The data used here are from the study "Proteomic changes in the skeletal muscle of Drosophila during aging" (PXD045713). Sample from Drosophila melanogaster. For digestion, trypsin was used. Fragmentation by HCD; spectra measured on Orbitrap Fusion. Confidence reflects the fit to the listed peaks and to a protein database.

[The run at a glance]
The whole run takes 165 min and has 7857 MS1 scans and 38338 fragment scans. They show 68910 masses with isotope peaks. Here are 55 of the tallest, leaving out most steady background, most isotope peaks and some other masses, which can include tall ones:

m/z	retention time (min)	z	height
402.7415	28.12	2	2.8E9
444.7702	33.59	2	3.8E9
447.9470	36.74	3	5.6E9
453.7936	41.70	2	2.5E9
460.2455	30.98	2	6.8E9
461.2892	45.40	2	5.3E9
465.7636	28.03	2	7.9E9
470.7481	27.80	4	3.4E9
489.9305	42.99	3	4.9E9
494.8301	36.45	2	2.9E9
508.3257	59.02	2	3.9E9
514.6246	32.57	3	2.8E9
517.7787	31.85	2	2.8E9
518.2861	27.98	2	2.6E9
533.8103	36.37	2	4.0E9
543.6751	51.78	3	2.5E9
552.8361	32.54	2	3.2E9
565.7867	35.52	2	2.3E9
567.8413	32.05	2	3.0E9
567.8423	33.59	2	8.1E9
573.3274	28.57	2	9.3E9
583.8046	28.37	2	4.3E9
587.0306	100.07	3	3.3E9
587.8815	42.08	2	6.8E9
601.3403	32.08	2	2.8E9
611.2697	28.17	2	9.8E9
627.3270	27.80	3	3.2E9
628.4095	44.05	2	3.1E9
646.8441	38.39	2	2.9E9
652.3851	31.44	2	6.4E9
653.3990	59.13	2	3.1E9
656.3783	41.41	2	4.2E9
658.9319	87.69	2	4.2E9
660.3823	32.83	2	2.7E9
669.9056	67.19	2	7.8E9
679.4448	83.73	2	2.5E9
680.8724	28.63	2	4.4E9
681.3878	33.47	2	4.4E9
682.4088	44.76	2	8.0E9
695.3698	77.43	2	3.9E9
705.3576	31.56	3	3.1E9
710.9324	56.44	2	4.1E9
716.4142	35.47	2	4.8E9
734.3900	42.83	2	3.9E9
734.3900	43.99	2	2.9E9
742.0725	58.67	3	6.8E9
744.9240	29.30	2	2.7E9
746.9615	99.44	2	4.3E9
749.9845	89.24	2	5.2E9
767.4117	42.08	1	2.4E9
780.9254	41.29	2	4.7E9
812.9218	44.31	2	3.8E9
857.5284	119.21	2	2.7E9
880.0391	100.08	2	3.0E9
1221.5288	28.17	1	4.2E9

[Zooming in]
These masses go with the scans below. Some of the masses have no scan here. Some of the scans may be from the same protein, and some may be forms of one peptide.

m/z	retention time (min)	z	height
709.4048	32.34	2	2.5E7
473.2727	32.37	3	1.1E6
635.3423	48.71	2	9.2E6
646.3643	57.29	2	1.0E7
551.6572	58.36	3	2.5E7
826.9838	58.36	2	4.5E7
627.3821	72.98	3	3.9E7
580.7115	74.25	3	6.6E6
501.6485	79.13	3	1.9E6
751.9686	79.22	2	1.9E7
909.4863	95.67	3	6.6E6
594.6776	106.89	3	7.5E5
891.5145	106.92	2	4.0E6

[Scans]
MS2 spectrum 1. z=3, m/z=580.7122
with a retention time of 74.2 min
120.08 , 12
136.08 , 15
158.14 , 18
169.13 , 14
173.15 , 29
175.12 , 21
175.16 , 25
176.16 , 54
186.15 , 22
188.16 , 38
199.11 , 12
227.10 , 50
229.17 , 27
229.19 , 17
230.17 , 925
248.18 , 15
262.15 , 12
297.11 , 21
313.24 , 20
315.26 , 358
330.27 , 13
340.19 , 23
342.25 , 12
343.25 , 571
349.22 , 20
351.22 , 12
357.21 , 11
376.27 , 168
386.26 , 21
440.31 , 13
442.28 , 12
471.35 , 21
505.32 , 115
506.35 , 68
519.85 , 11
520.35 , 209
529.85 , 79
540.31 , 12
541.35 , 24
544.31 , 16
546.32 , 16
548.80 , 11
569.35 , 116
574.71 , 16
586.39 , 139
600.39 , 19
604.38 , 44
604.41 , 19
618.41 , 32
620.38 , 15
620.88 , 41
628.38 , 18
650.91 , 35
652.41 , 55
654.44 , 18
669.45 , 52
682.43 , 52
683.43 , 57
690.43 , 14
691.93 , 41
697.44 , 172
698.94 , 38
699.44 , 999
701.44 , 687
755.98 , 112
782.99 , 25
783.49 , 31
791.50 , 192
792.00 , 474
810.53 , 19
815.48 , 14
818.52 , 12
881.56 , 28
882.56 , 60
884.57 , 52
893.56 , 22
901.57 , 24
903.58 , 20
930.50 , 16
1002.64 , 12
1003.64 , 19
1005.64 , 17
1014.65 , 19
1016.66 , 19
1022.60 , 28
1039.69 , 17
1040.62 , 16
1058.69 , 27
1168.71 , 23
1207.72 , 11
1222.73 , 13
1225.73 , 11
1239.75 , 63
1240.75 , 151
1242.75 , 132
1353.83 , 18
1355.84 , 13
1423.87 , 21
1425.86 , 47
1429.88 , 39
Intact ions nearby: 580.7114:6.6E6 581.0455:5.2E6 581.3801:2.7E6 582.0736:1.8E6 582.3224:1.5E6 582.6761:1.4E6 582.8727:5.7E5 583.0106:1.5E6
Peptide call: [TMT6plex]-LPELK[TMT6plex]PVEK[TMT6plex]
Certainty: near certain
Protein: ATP-binding cassette sub-family F member 3 (Dmel\CG9330, Q9VW13)
Peak assignments: 199.11 is int PE-CO, 227.10 is int PE, 230.17 is cleaved tag, 315.26 is a1, 340.19 is int PEL, 343.25 is b1, 351.22 is y4^2, 376.27 is y1, 440.31 is b2, 471.35 is int LK[TMT6plex], 505.32 is y2, 520.35 is b5^2, 529.85 is y5^2, 541.35 is a3, 569.35 is b3, 574.71 is precursor-H2O^3, 586.39 is y6^2, 600.39 is int ELK[TMT6plex], 604.38 is y3, 618.41 is b7^2, 650.91 is y7^2, 654.44 is a4, 682.43 is b4, 683.43 is y4-H2O, 690.43 is y8-H2O^2, 697.44 is int PELK[TMT6plex], 699.44 is y8^2, 701.44 is y4, 893.56 is int PELK[TMT6plex]PV, 1039.69 is b5, 1058.69 is y5

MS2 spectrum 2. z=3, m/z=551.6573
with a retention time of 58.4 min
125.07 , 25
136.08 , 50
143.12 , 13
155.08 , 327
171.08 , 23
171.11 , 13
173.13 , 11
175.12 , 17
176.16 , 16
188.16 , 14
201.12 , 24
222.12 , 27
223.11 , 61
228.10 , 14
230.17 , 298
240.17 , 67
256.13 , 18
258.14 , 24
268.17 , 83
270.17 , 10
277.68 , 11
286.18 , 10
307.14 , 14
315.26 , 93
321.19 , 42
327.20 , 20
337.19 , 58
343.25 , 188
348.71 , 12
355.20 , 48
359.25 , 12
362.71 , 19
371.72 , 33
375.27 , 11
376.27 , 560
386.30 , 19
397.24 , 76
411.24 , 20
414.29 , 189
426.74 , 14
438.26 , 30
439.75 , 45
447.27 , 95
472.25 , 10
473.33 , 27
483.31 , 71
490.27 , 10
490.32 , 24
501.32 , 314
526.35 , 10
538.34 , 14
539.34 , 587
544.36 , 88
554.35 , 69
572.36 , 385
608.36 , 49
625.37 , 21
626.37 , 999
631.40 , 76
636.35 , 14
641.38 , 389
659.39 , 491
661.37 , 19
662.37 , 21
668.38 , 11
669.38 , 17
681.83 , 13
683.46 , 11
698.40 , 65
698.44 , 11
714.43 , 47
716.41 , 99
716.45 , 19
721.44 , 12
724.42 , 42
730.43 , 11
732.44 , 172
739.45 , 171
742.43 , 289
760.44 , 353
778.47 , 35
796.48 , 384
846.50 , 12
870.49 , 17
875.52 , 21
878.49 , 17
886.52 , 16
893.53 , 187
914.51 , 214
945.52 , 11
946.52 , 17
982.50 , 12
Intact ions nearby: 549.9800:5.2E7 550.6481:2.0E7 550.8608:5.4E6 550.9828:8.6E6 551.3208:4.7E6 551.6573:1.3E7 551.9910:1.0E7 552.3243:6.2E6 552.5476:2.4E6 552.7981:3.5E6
Peptide call: [TMT6plex]-IASASTPGLSYK[TMT6plex]
Certainty: near certain
Protein: Trifunctional purine biosynthetic protein adenosine-3 (Gart, P00967)
Peak assignments: 136.08 is immonium Y, 143.12 is int GL-CO, 155.08 is int PG, 171.11 is int GL, 173.13 is int LS-CO, 201.12 is int LS, 230.17 is cleaved tag, 256.13 is int TPG, 258.14 is int GLS, 268.17 is int PGL, 270.17 is y2^2, 315.26 is a1, 343.25 is b1, 355.20 is int PGLS, 359.25 is y1-NH3, 376.27 is y1, 386.30 is a2, 414.29 is b2, 438.26 is y6-H2O^2, 447.27 is y6^2, 473.33 is a3, 483.31 is b3-H2O, 501.32 is b3, 539.34 is y2, 544.36 is a4, 554.35 is b4-H2O, 572.36 is b4, 608.36 is y3-H2O, 626.37 is y3, 631.40 is a5, 641.38 is b5-H2O, 659.39 is b5, 721.44 is y4-H2O, 732.44 is a6, 739.45 is y4, 742.43 is b6-H2O, 760.44 is b6, 778.47 is y5-H2O, 796.48 is y5, 875.52 is y6-H2O, 886.52 is a8, 893.53 is y6, 914.51 is b8

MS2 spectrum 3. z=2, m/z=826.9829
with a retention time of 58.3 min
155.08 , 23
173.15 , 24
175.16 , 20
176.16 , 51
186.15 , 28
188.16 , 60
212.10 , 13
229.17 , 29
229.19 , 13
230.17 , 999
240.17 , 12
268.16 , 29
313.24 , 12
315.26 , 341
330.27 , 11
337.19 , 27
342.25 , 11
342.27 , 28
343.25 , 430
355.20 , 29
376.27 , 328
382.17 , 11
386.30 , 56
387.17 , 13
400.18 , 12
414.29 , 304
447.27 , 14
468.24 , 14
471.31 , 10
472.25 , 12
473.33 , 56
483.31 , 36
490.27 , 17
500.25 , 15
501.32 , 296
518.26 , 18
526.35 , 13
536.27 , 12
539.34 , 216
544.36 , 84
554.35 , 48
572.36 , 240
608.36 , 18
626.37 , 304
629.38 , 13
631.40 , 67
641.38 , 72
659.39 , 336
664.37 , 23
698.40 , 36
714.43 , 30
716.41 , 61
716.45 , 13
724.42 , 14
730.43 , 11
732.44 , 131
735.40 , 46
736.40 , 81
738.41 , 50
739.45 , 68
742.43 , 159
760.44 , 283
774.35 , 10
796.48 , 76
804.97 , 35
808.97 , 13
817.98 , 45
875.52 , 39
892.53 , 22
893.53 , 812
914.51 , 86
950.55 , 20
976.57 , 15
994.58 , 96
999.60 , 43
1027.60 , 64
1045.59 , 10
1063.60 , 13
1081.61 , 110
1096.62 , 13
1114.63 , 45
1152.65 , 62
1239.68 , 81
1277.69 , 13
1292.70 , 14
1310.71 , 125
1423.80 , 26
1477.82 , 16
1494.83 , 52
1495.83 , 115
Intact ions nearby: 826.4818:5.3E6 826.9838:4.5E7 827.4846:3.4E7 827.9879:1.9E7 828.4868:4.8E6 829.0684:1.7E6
The same neutral mass as scan 2, in a different charge state and at about the same time. Shared peaks include scan 2's b8, y1, y2, y3, y4, y5, y6 and y6^2.
Peptide call: [TMT6plex]-IASASTPGLSYK[TMT6plex]
Certainty: near certain
Protein: Trifunctional purine biosynthetic protein adenosine-3 (Gart, P00967)
Peak assignments: 155.08 is int PG, 230.17 is cleaved tag, 268.16 is int PGL, 315.26 is a1, 343.25 is b1, 355.20 is int PGLS, 376.27 is y1, 386.30 is a2, 414.29 is b2, 447.27 is y6^2, 473.33 is a3, 483.31 is b3-H2O, 501.32 is b3, 518.26 is int PGLSY, 539.34 is y2, 544.36 is a4, 554.35 is b4-H2O, 572.36 is b4, 608.36 is y3-H2O, 626.37 is y3, 631.40 is a5, 641.38 is b5-H2O, 659.39 is b5, 732.44 is a6, 739.45 is y4, 742.43 is b6-H2O, 760.44 is b6, 796.48 is y5, 817.98 is precursor-H2O^2, 875.52 is y6-H2O, 893.53 is y6, 914.51 is b8, 976.57 is y7-H2O, 994.58 is y7, 999.60 is a9, 1027.60 is b9, 1063.60 is y8-H2O, 1081.61 is y8, 1096.62 is b10-H2O, 1114.63 is b10, 1152.65 is y9, 1239.68 is y10, 1277.69 is b11, 1292.70 is y11-H2O, 1310.71 is y11

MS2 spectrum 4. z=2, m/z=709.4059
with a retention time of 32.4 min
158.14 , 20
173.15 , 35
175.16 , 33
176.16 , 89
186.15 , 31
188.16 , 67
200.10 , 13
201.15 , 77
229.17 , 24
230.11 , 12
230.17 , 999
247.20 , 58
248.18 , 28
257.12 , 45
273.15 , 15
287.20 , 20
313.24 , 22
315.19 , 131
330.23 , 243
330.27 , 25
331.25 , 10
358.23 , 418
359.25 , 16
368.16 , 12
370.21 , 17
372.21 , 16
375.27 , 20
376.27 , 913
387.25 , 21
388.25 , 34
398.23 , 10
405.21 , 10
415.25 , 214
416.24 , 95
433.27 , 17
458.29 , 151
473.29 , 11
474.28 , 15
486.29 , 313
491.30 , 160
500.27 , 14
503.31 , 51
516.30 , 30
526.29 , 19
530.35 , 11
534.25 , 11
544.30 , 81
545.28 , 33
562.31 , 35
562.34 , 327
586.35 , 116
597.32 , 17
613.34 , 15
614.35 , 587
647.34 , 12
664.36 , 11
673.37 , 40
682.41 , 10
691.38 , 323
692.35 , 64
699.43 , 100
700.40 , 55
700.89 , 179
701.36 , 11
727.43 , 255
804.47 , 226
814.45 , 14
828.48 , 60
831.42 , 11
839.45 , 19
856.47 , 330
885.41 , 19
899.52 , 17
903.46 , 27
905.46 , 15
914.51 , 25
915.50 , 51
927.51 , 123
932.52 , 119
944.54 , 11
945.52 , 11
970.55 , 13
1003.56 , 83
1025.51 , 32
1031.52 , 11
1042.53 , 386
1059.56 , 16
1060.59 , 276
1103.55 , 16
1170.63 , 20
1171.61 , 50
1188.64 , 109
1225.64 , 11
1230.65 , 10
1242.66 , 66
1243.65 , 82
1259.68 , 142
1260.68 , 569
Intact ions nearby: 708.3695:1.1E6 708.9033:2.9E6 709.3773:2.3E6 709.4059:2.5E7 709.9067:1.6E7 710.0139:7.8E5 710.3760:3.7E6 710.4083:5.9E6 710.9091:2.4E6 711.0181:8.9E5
Peptide call: [TMT6plex]-QGAQIEADK[TMT6plex]
Certainty: near certain
Protein: Trifunctional purine biosynthetic protein adenosine-3 (Gart, P00967)
Peak assignments: 200.10 is int AQ, 230.17 is cleaved tag, 257.12 is int GAQ, 330.23 is a1, 358.23 is b1, 359.25 is y1-NH3, 370.21 is int GAQI, 376.27 is y1, 387.25 is a2, 415.25 is b2, 458.29 is a3, 473.29 is y2-H2O, 474.28 is y2-NH3, 486.29 is b3, 491.30 is y2, 562.34 is y3, 586.35 is a4, 597.32 is b4-NH3, 614.35 is b4, 673.37 is y4-H2O, 691.38 is y4, 699.43 is a5, 700.40 is precursor-H2O^2, 700.89 is precursor-NH3^2, 727.43 is b5, 804.47 is y5, 828.48 is a6, 839.45 is b6-NH3, 856.47 is b6, 899.52 is a7, 914.51 is y6-H2O, 915.50 is y6-NH3, 927.51 is b7, 932.52 is y6, 1003.56 is y7, 1025.51 is b8-NH3, 1042.53 is b8, 1060.59 is y8

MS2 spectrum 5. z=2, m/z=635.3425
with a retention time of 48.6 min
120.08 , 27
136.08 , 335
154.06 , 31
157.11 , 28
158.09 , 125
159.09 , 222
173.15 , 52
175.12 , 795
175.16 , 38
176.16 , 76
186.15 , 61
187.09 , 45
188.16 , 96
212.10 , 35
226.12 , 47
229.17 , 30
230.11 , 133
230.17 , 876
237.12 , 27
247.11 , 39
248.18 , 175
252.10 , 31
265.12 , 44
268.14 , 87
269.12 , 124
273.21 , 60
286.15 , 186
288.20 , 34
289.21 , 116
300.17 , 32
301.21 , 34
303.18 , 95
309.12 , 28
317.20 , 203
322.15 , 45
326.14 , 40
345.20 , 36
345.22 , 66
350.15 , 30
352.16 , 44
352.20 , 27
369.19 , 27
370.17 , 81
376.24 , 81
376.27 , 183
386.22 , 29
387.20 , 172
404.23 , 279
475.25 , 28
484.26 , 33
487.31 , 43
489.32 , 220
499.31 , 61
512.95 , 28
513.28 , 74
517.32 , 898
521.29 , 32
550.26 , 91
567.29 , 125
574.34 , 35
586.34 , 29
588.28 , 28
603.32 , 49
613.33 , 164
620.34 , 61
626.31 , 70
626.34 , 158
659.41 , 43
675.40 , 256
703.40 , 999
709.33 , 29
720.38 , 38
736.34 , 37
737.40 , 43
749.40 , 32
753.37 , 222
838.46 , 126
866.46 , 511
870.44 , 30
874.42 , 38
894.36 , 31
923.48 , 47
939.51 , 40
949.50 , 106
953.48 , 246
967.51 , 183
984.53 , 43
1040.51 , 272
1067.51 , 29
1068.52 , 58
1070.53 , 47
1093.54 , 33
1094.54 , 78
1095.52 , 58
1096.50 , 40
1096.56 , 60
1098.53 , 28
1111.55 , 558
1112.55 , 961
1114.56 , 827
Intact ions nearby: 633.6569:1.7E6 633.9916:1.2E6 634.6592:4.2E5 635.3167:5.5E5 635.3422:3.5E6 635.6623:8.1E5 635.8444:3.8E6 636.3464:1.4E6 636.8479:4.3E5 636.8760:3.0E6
Peptide call: [TMT6plex]-SSLWYTQR
Certainty: near certain
Protein: Mitochondrial chaperone BCS1 (CG4908, Q1EHJ2)
Peak assignments: 136.08 is immonium Y, 157.11 is y1-H2O, 158.09 is y1-NH3, 159.09 is immonium W, 175.12 is y1, 212.10 is int TQ-H2O, 230.11 is int TQ, 230.17 is cleaved tag, 237.12 is int YT-CO, 247.11 is int YT-H2O, 265.12 is int YT, 286.15 is y2-NH3, 289.21 is a1, 300.17 is int LW, 303.18 is y2, 317.20 is b1, 322.15 is int WY-CO, 350.15 is int WY, 376.24 is a2, 386.22 is b2-H2O, 387.20 is y3-NH3, 404.23 is b2, 489.32 is a3, 499.31 is b3-H2O, 517.32 is b3, 550.26 is y4-NH3, 567.29 is y4, 626.34 is precursor-H2O^2, 675.40 is a4, 703.40 is b4, 736.34 is y5-NH3, 753.37 is y5, 838.46 is a5, 866.46 is b5, 939.51 is a6, 949.50 is b6-H2O, 953.48 is y7, 967.51 is b6

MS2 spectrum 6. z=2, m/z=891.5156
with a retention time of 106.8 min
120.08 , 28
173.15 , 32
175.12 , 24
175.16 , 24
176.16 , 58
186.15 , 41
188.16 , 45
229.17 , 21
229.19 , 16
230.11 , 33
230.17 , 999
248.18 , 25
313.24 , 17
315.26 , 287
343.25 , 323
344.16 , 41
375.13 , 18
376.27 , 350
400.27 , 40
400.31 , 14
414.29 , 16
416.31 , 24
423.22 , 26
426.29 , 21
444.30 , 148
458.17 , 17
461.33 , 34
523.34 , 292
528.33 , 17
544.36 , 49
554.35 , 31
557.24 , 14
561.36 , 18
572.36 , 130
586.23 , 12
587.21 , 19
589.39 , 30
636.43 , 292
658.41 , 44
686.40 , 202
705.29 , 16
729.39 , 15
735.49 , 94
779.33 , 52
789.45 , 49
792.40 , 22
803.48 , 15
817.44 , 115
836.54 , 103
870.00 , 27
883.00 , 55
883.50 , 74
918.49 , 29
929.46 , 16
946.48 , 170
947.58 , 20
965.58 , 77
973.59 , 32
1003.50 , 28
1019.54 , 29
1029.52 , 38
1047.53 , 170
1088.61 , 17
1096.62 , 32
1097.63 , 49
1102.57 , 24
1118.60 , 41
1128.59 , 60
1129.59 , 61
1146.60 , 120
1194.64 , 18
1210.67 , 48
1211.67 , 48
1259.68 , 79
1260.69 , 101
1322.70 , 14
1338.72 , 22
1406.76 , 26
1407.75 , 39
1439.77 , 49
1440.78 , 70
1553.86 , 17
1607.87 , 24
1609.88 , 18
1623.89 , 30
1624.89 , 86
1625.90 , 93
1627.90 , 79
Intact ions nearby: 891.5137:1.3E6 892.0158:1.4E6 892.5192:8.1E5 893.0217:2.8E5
Peptide call: [TMT6plex]-ITQNMETVLFK[TMT6plex]
Certainty: near certain
Protein: Supervillin, isoform AE (Svil, X2JAM4)
Peak assignments: 120.08 is immonium F, 230.11 is int TQ, 230.17 is cleaved tag, 315.26 is a1, 343.25 is b1, 344.16 is int TQN, 375.13 is int NME, 376.27 is y1, 416.31 is a2, 426.29 is b2-H2O, 444.30 is b2, 523.34 is y2, 544.36 is a3, 554.35 is b3-H2O, 572.36 is b3, 636.43 is y3, 658.41 is a4, 686.40 is b4, 735.49 is y4, 789.45 is a5, 817.44 is b5, 836.54 is y5, 883.00 is precursor-NH3^2, 883.50 is precursor-NH3^2 M+1, 918.49 is a6, 929.46 is b6-NH3, 946.48 is b6, 947.58 is y6-H2O, 965.58 is y6, 1019.54 is a7, 1029.52 is b7-H2O, 1047.53 is b7, 1096.62 is y7, 1118.60 is a8, 1128.59 is b8-H2O, 1129.59 is b8-H2O M+1, 1146.60 is b8, 1210.67 is y8, 1211.67 is y8 M+1, 1259.68 is b9, 1260.69 is b9 M+1, 1338.72 is y9, 1406.76 is b10, 1407.75 is b10 M+1, 1439.77 is y10, 1440.78 is y10 M+1

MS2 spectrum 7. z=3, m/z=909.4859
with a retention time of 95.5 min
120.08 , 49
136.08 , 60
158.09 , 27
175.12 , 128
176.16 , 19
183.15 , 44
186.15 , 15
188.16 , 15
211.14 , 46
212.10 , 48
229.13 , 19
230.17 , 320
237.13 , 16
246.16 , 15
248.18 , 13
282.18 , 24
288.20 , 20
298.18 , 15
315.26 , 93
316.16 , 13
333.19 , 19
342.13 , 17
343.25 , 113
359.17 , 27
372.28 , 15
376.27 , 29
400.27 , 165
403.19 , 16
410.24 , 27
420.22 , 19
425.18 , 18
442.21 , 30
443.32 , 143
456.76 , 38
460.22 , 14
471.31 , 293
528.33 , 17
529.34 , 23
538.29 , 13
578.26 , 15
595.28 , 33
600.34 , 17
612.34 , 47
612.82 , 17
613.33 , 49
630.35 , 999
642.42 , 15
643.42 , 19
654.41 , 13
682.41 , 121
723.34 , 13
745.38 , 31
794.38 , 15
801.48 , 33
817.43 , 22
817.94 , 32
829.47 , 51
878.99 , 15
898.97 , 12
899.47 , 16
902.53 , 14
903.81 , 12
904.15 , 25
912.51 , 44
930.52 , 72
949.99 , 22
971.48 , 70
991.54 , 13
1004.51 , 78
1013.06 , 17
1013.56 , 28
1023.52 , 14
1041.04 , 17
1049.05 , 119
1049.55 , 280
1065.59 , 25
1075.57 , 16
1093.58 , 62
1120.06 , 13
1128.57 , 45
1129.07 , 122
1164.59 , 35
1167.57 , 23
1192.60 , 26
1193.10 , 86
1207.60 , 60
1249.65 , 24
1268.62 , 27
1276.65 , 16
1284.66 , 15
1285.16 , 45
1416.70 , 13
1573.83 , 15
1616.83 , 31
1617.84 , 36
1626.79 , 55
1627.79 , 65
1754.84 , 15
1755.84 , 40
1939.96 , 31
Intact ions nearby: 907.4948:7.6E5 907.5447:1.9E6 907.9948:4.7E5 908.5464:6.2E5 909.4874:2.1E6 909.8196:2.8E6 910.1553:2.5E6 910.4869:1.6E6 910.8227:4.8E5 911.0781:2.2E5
Peptide call: [TMT6plex]-LGAPNFTYPLAQPRPEDPLSSAR
Certainty: near certain
Protein: Glutamate--cysteine ligase (Gclc, Q9W3K5)
Peak assignments: 120.08 is immonium F, 136.08 is immonium Y, 158.09 is y1-NH3, 175.12 is y1, 183.15 is int PL-CO, 211.14 is int PL, 212.10 is int PN, 229.13 is y2-NH3, 230.17 is cleaved tag, 246.16 is y2, 282.18 is int PLA, 298.18 is int PLS, 315.26 is a1, 316.16 is y3-NH3, 333.19 is y3, 342.13 is int PED, 343.25 is b1, 359.17 is int PNF, 372.28 is a2, 400.27 is b2, 403.19 is y4-NH3, 410.24 is int PLAQ, 420.22 is y4, 443.32 is a3, 460.22 is int PNFT, 471.31 is b3, 595.28 is int PRPED, 612.34 is y6-H2O, 612.82 is y11^2, 613.33 is y6-NH3, 630.35 is y6, 654.41 is a5, 682.41 is b5, 745.38 is y7, 801.48 is a6, 817.43 is y15^2, 817.94 is y15^2 M+1, 829.47 is b6, 898.97 is y16^2, 899.47 is y16^2 M+1, 902.53 is a7, 903.81 is precursor-NH3^3, 904.15 is precursor-NH3^3 M+1, 912.51 is b7-H2O, 930.52 is b7, 971.48 is y9, 991.54 is b16^2, 1049.05 is b17^2, 1049.55 is b17^2 M+1, 1065.59 is a8, 1075.57 is b8-H2O, 1093.58 is b8, 1120.06 is y20-NH3^2, 1128.57 is y20^2, 1192.60 is y22^2, 1207.60 is y11-NH3, 1616.83 is y15-NH3, 1617.84 is y15-NH3 M+1

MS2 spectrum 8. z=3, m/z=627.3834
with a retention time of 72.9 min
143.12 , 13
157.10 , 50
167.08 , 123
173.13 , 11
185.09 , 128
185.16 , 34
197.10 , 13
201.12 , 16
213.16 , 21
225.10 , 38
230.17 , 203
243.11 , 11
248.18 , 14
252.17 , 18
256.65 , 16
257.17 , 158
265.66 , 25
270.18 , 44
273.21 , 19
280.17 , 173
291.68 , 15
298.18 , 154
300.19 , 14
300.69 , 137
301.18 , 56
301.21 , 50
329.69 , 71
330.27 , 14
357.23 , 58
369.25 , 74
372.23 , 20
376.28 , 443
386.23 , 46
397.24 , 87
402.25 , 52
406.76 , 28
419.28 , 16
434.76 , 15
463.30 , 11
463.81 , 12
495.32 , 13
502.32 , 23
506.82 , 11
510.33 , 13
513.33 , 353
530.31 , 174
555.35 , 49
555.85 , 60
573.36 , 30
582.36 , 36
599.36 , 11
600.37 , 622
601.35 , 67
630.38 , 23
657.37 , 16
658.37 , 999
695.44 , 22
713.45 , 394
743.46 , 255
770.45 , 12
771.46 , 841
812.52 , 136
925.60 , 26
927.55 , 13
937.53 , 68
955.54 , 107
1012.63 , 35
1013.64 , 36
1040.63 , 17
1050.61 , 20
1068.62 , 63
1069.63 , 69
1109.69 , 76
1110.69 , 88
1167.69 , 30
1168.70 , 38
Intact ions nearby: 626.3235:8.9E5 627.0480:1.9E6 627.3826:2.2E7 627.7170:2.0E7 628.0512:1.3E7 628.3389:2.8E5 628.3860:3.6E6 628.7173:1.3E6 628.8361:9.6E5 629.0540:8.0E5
Peptide call: [TMT6plex]-ATQAGIPSLVISHK[TMT6plex]
Certainty: near certain
Protein: Trifunctional purine biosynthetic protein adenosine-3 (Gart, P00967)
Peak assignments: 157.10 is int PS-CO, 167.08 is int PS-H2O, 173.13 is int SL-CO, 185.09 is int PS, 185.16 is int LV-CO, 197.10 is int SH-CO, 201.12 is int SL, 213.16 is int LV, 225.10 is int SH, 230.17 is cleaved tag, 257.17 is y2^2, 273.21 is a1, 280.17 is int IPS-H2O, 291.68 is y3-H2O^2, 298.18 is int IPS, 300.19 is int SLV, 300.69 is y3^2, 301.21 is b1, 357.23 is y4^2, 376.28 is y1, 397.24 is int PSLV, 402.25 is b2, 406.76 is y5^2, 463.30 is y6^2, 463.81 is y6^2 M+1, 495.32 is y2-H2O, 502.32 is a3, 506.82 is y7^2, 510.33 is int PSLVI, 513.33 is y2, 530.31 is b3, 555.35 is y8^2, 555.85 is y8^2 M+1, 573.36 is a4, 582.36 is y3-H2O, 600.37 is y3, 601.35 is b4, 630.38 is a5, 658.37 is b5, 695.44 is y4-H2O, 713.45 is y4, 743.46 is a6, 771.46 is b6, 812.52 is y5, 925.60 is y6, 927.55 is a8, 937.53 is b8-H2O, 955.54 is b8, 1012.63 is y7, 1013.64 is y7 M+1, 1040.63 is a9, 1050.61 is b9-H2O, 1068.62 is b9, 1069.63 is b9 M+1, 1109.69 is y8, 1110.69 is y8 M+1, 1167.69 is b10, 1168.70 is b10 M+1

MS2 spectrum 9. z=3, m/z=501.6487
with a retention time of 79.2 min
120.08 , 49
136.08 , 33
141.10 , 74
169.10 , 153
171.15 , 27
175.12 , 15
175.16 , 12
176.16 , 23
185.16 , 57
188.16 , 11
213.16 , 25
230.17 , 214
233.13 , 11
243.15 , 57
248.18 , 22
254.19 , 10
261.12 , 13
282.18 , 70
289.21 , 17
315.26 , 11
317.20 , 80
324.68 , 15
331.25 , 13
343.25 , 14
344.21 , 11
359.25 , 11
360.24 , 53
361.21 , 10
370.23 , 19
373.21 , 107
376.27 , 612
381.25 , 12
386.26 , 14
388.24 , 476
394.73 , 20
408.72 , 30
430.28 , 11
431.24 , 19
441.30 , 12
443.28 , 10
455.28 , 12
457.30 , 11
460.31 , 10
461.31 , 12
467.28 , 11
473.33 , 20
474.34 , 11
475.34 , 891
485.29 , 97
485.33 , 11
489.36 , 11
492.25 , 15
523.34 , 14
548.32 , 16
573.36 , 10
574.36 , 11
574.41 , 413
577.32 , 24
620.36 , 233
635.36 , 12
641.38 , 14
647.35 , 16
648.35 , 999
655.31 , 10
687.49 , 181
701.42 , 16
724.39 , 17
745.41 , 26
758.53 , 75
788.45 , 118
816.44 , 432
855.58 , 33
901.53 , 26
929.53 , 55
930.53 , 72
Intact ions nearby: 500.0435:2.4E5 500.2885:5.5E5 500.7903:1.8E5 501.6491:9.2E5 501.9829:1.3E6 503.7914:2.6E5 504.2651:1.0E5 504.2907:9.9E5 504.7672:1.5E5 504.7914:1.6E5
Peptide call: [TMT6plex]-SAPYPALVVK[TMT6plex]
Certainty: near certain
Protein: Trifunctional purine biosynthetic protein adenosine-3 (Gart, P00967)
Peak assignments: 136.08 is immonium Y, 141.10 is int AP-CO, 169.10 is int AP, 185.16 is int LV-CO, 213.16 is int LV, 230.17 is cleaved tag, 233.13 is int PY-CO, 261.12 is int PY, 282.18 is int PAL, 289.21 is a1, 317.20 is b1, 359.25 is y1-NH3, 360.24 is a2, 370.23 is b2-H2O, 376.27 is y1, 381.25 is int PALV, 388.24 is b2, 457.30 is a3, 467.28 is b3-H2O, 475.34 is y2, 485.29 is b3, 574.41 is y3, 620.36 is a4, 648.35 is b4, 687.49 is y4, 745.41 is b5, 758.53 is y5, 788.45 is a6, 816.44 is b6, 855.58 is y6, 901.53 is a7, 929.53 is b7

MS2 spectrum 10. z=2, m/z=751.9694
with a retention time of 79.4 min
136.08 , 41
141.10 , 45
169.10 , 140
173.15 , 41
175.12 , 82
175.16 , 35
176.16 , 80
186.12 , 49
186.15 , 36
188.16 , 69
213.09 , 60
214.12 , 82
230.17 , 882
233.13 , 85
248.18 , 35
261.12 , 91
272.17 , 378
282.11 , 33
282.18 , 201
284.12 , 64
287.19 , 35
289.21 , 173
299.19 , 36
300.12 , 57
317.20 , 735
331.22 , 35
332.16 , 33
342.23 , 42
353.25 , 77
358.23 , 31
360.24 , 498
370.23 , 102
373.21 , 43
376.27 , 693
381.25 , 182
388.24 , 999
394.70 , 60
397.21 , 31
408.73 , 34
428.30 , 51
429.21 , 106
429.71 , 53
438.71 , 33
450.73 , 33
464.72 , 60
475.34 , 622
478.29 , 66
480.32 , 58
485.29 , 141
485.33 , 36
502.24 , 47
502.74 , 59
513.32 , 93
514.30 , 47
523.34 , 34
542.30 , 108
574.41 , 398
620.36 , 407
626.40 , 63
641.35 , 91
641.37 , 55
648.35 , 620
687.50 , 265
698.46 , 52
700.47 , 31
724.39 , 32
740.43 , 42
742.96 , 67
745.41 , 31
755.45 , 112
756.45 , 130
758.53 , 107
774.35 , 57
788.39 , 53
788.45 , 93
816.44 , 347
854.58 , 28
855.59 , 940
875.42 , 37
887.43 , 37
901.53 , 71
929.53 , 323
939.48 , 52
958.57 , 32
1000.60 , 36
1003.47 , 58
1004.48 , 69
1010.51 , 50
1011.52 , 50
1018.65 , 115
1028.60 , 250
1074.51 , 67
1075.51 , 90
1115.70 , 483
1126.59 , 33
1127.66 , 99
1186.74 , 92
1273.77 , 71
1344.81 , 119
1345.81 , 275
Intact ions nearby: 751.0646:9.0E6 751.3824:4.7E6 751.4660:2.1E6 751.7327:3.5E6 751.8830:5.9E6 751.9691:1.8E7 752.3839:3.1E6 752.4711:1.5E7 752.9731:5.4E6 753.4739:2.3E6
The same neutral mass as scan 9, at another charge and at about the same time. Recurring here: scan 9's b6, b7, y1, y2, y3, y4, y5 and y6.
Peptide call: [TMT6plex]-SAPYPALVVK[TMT6plex]
Certainty: near certain
Protein: Trifunctional purine biosynthetic protein adenosine-3 (Gart, P00967)
Peak assignments: 136.08 is immonium Y, 141.10 is int AP-CO, 169.10 is int AP, 230.17 is cleaved tag, 233.13 is int PY-CO, 261.12 is int PY, 282.18 is int PAL, 289.21 is a1, 317.20 is b1, 332.16 is int APY, 360.24 is a2, 370.23 is b2-H2O, 376.27 is y1, 381.25 is int PALV, 388.24 is b2, 428.30 is y6^2, 429.21 is int APYP, 475.34 is y2, 480.32 is int PALVV, 485.29 is b3, 542.30 is int PYPAL, 574.41 is y3, 620.36 is a4, 641.37 is int PYPALV, 648.35 is b4, 687.50 is y4, 742.96 is precursor-H2O^2, 745.41 is b5, 758.53 is y5, 788.45 is a6, 816.44 is b6, 855.59 is y6, 901.53 is a7, 929.53 is b7, 1000.60 is a8, 1018.65 is y7, 1028.60 is b8, 1115.70 is y8, 1127.66 is b9, 1186.74 is y9

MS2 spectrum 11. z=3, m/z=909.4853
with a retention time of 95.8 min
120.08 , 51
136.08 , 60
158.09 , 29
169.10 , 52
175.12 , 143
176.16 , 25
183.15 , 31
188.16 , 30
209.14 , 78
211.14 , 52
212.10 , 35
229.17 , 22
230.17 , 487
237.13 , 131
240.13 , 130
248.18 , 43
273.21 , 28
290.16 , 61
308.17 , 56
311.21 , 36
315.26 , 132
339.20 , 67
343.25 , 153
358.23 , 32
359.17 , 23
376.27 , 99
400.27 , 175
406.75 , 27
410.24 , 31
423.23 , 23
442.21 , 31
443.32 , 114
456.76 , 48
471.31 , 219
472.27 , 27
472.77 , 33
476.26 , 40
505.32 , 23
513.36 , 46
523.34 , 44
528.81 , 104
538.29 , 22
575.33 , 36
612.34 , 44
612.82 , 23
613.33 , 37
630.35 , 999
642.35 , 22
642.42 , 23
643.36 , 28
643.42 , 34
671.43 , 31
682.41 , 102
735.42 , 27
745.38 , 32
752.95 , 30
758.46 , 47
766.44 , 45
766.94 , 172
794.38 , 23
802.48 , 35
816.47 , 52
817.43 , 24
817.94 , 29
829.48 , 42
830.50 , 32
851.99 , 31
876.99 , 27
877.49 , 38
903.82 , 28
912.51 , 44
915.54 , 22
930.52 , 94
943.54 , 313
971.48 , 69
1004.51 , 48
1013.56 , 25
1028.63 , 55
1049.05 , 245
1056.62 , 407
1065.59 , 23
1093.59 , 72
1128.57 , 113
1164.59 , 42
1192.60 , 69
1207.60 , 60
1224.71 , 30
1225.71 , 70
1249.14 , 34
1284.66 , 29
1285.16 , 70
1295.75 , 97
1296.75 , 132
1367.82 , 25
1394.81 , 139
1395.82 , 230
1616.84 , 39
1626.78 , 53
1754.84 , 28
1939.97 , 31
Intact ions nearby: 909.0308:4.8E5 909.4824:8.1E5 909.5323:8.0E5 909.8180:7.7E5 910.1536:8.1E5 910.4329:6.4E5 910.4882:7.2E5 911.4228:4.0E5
Same precursor as scan 7 and at about the same time. Shared peaks include scan 7's y1, y6, y7, y9, y11^2, y15^2, y20^2 and y22^2.
Peptide call: [TMT6plex]-LGAPNFTYPLAQPRPEDPLSSAR
Certainty: near certain
Protein: Glutamate--cysteine ligase (Gclc, Q9W3K5)
Peak assignments: 120.08 is immonium F, 136.08 is immonium Y, 158.09 is y1-NH3, 169.10 is int AP, 175.12 is y1, 183.15 is int PL-CO, 211.14 is int PL, 212.10 is int PN, 230.17 is cleaved tag, 315.26 is a1, 343.25 is b1, 359.17 is int PNF, 400.27 is b2, 410.24 is int PLAQ, 443.32 is a3, 471.31 is b3, 612.34 is y6-H2O, 612.82 is y11^2, 613.33 is y6-NH3, 630.35 is y6, 682.41 is b5, 745.38 is y7, 817.43 is y15^2, 817.94 is y15^2 M+1, 829.48 is b6, 903.82 is precursor-NH3^3, 912.51 is b7-H2O, 930.52 is b7, 971.48 is y9, 1049.05 is b17^2, 1065.59 is a8, 1093.59 is b8, 1128.57 is y20^2, 1192.60 is y22^2, 1207.60 is y11-NH3, 1616.84 is y15-NH3

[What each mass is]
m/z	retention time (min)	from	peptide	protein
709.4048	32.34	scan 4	[TMT6plex]-QGAQIEADK[TMT6plex]	Gart
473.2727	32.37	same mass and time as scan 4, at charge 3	[TMT6plex]-QGAQIEADK[TMT6plex]	Gart
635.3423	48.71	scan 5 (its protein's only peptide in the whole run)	[TMT6plex]-SSLWYTQR	Mitochondrial chaperone BCS1 (Q1EHJ2) (rests on one peptide)
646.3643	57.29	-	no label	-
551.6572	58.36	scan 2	[TMT6plex]-IASASTPGLSYK[TMT6plex]	Gart
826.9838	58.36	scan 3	[TMT6plex]-IASASTPGLSYK[TMT6plex]	Gart
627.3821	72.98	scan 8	[TMT6plex]-ATQAGIPSLVISHK[TMT6plex]	Gart
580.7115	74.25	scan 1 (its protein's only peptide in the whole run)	[TMT6plex]-LPELK[TMT6plex]PVEK[TMT6plex]	ATP-binding cassette sub-family F member 3 (Q9VW13) (rests on one peptide)
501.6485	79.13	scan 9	[TMT6plex]-SAPYPALVVK[TMT6plex]	Gart
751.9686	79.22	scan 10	[TMT6plex]-SAPYPALVVK[TMT6plex]	Gart
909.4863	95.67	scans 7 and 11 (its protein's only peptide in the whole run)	[TMT6plex]-LGAPNFTYPLAQPRPEDPLSSAR	Gclc (rests on one peptide)
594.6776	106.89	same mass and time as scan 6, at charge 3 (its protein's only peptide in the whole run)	[TMT6plex]-ITQNMETVLFK[TMT6plex]	Svil (rests on one peptide)
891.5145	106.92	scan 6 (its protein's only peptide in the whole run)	[TMT6plex]-ITQNMETVLFK[TMT6plex]	Svil (rests on one peptide)

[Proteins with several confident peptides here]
- Scans 2, 3, 4, 8, 9 and 10: 4 peptides of Trifunctional purine biosynthetic protein adenosine-3 (Gart, P00967). These scans cover residues 102-110, 142-151, 434-445 and 1201-1214 of its 1353 residues.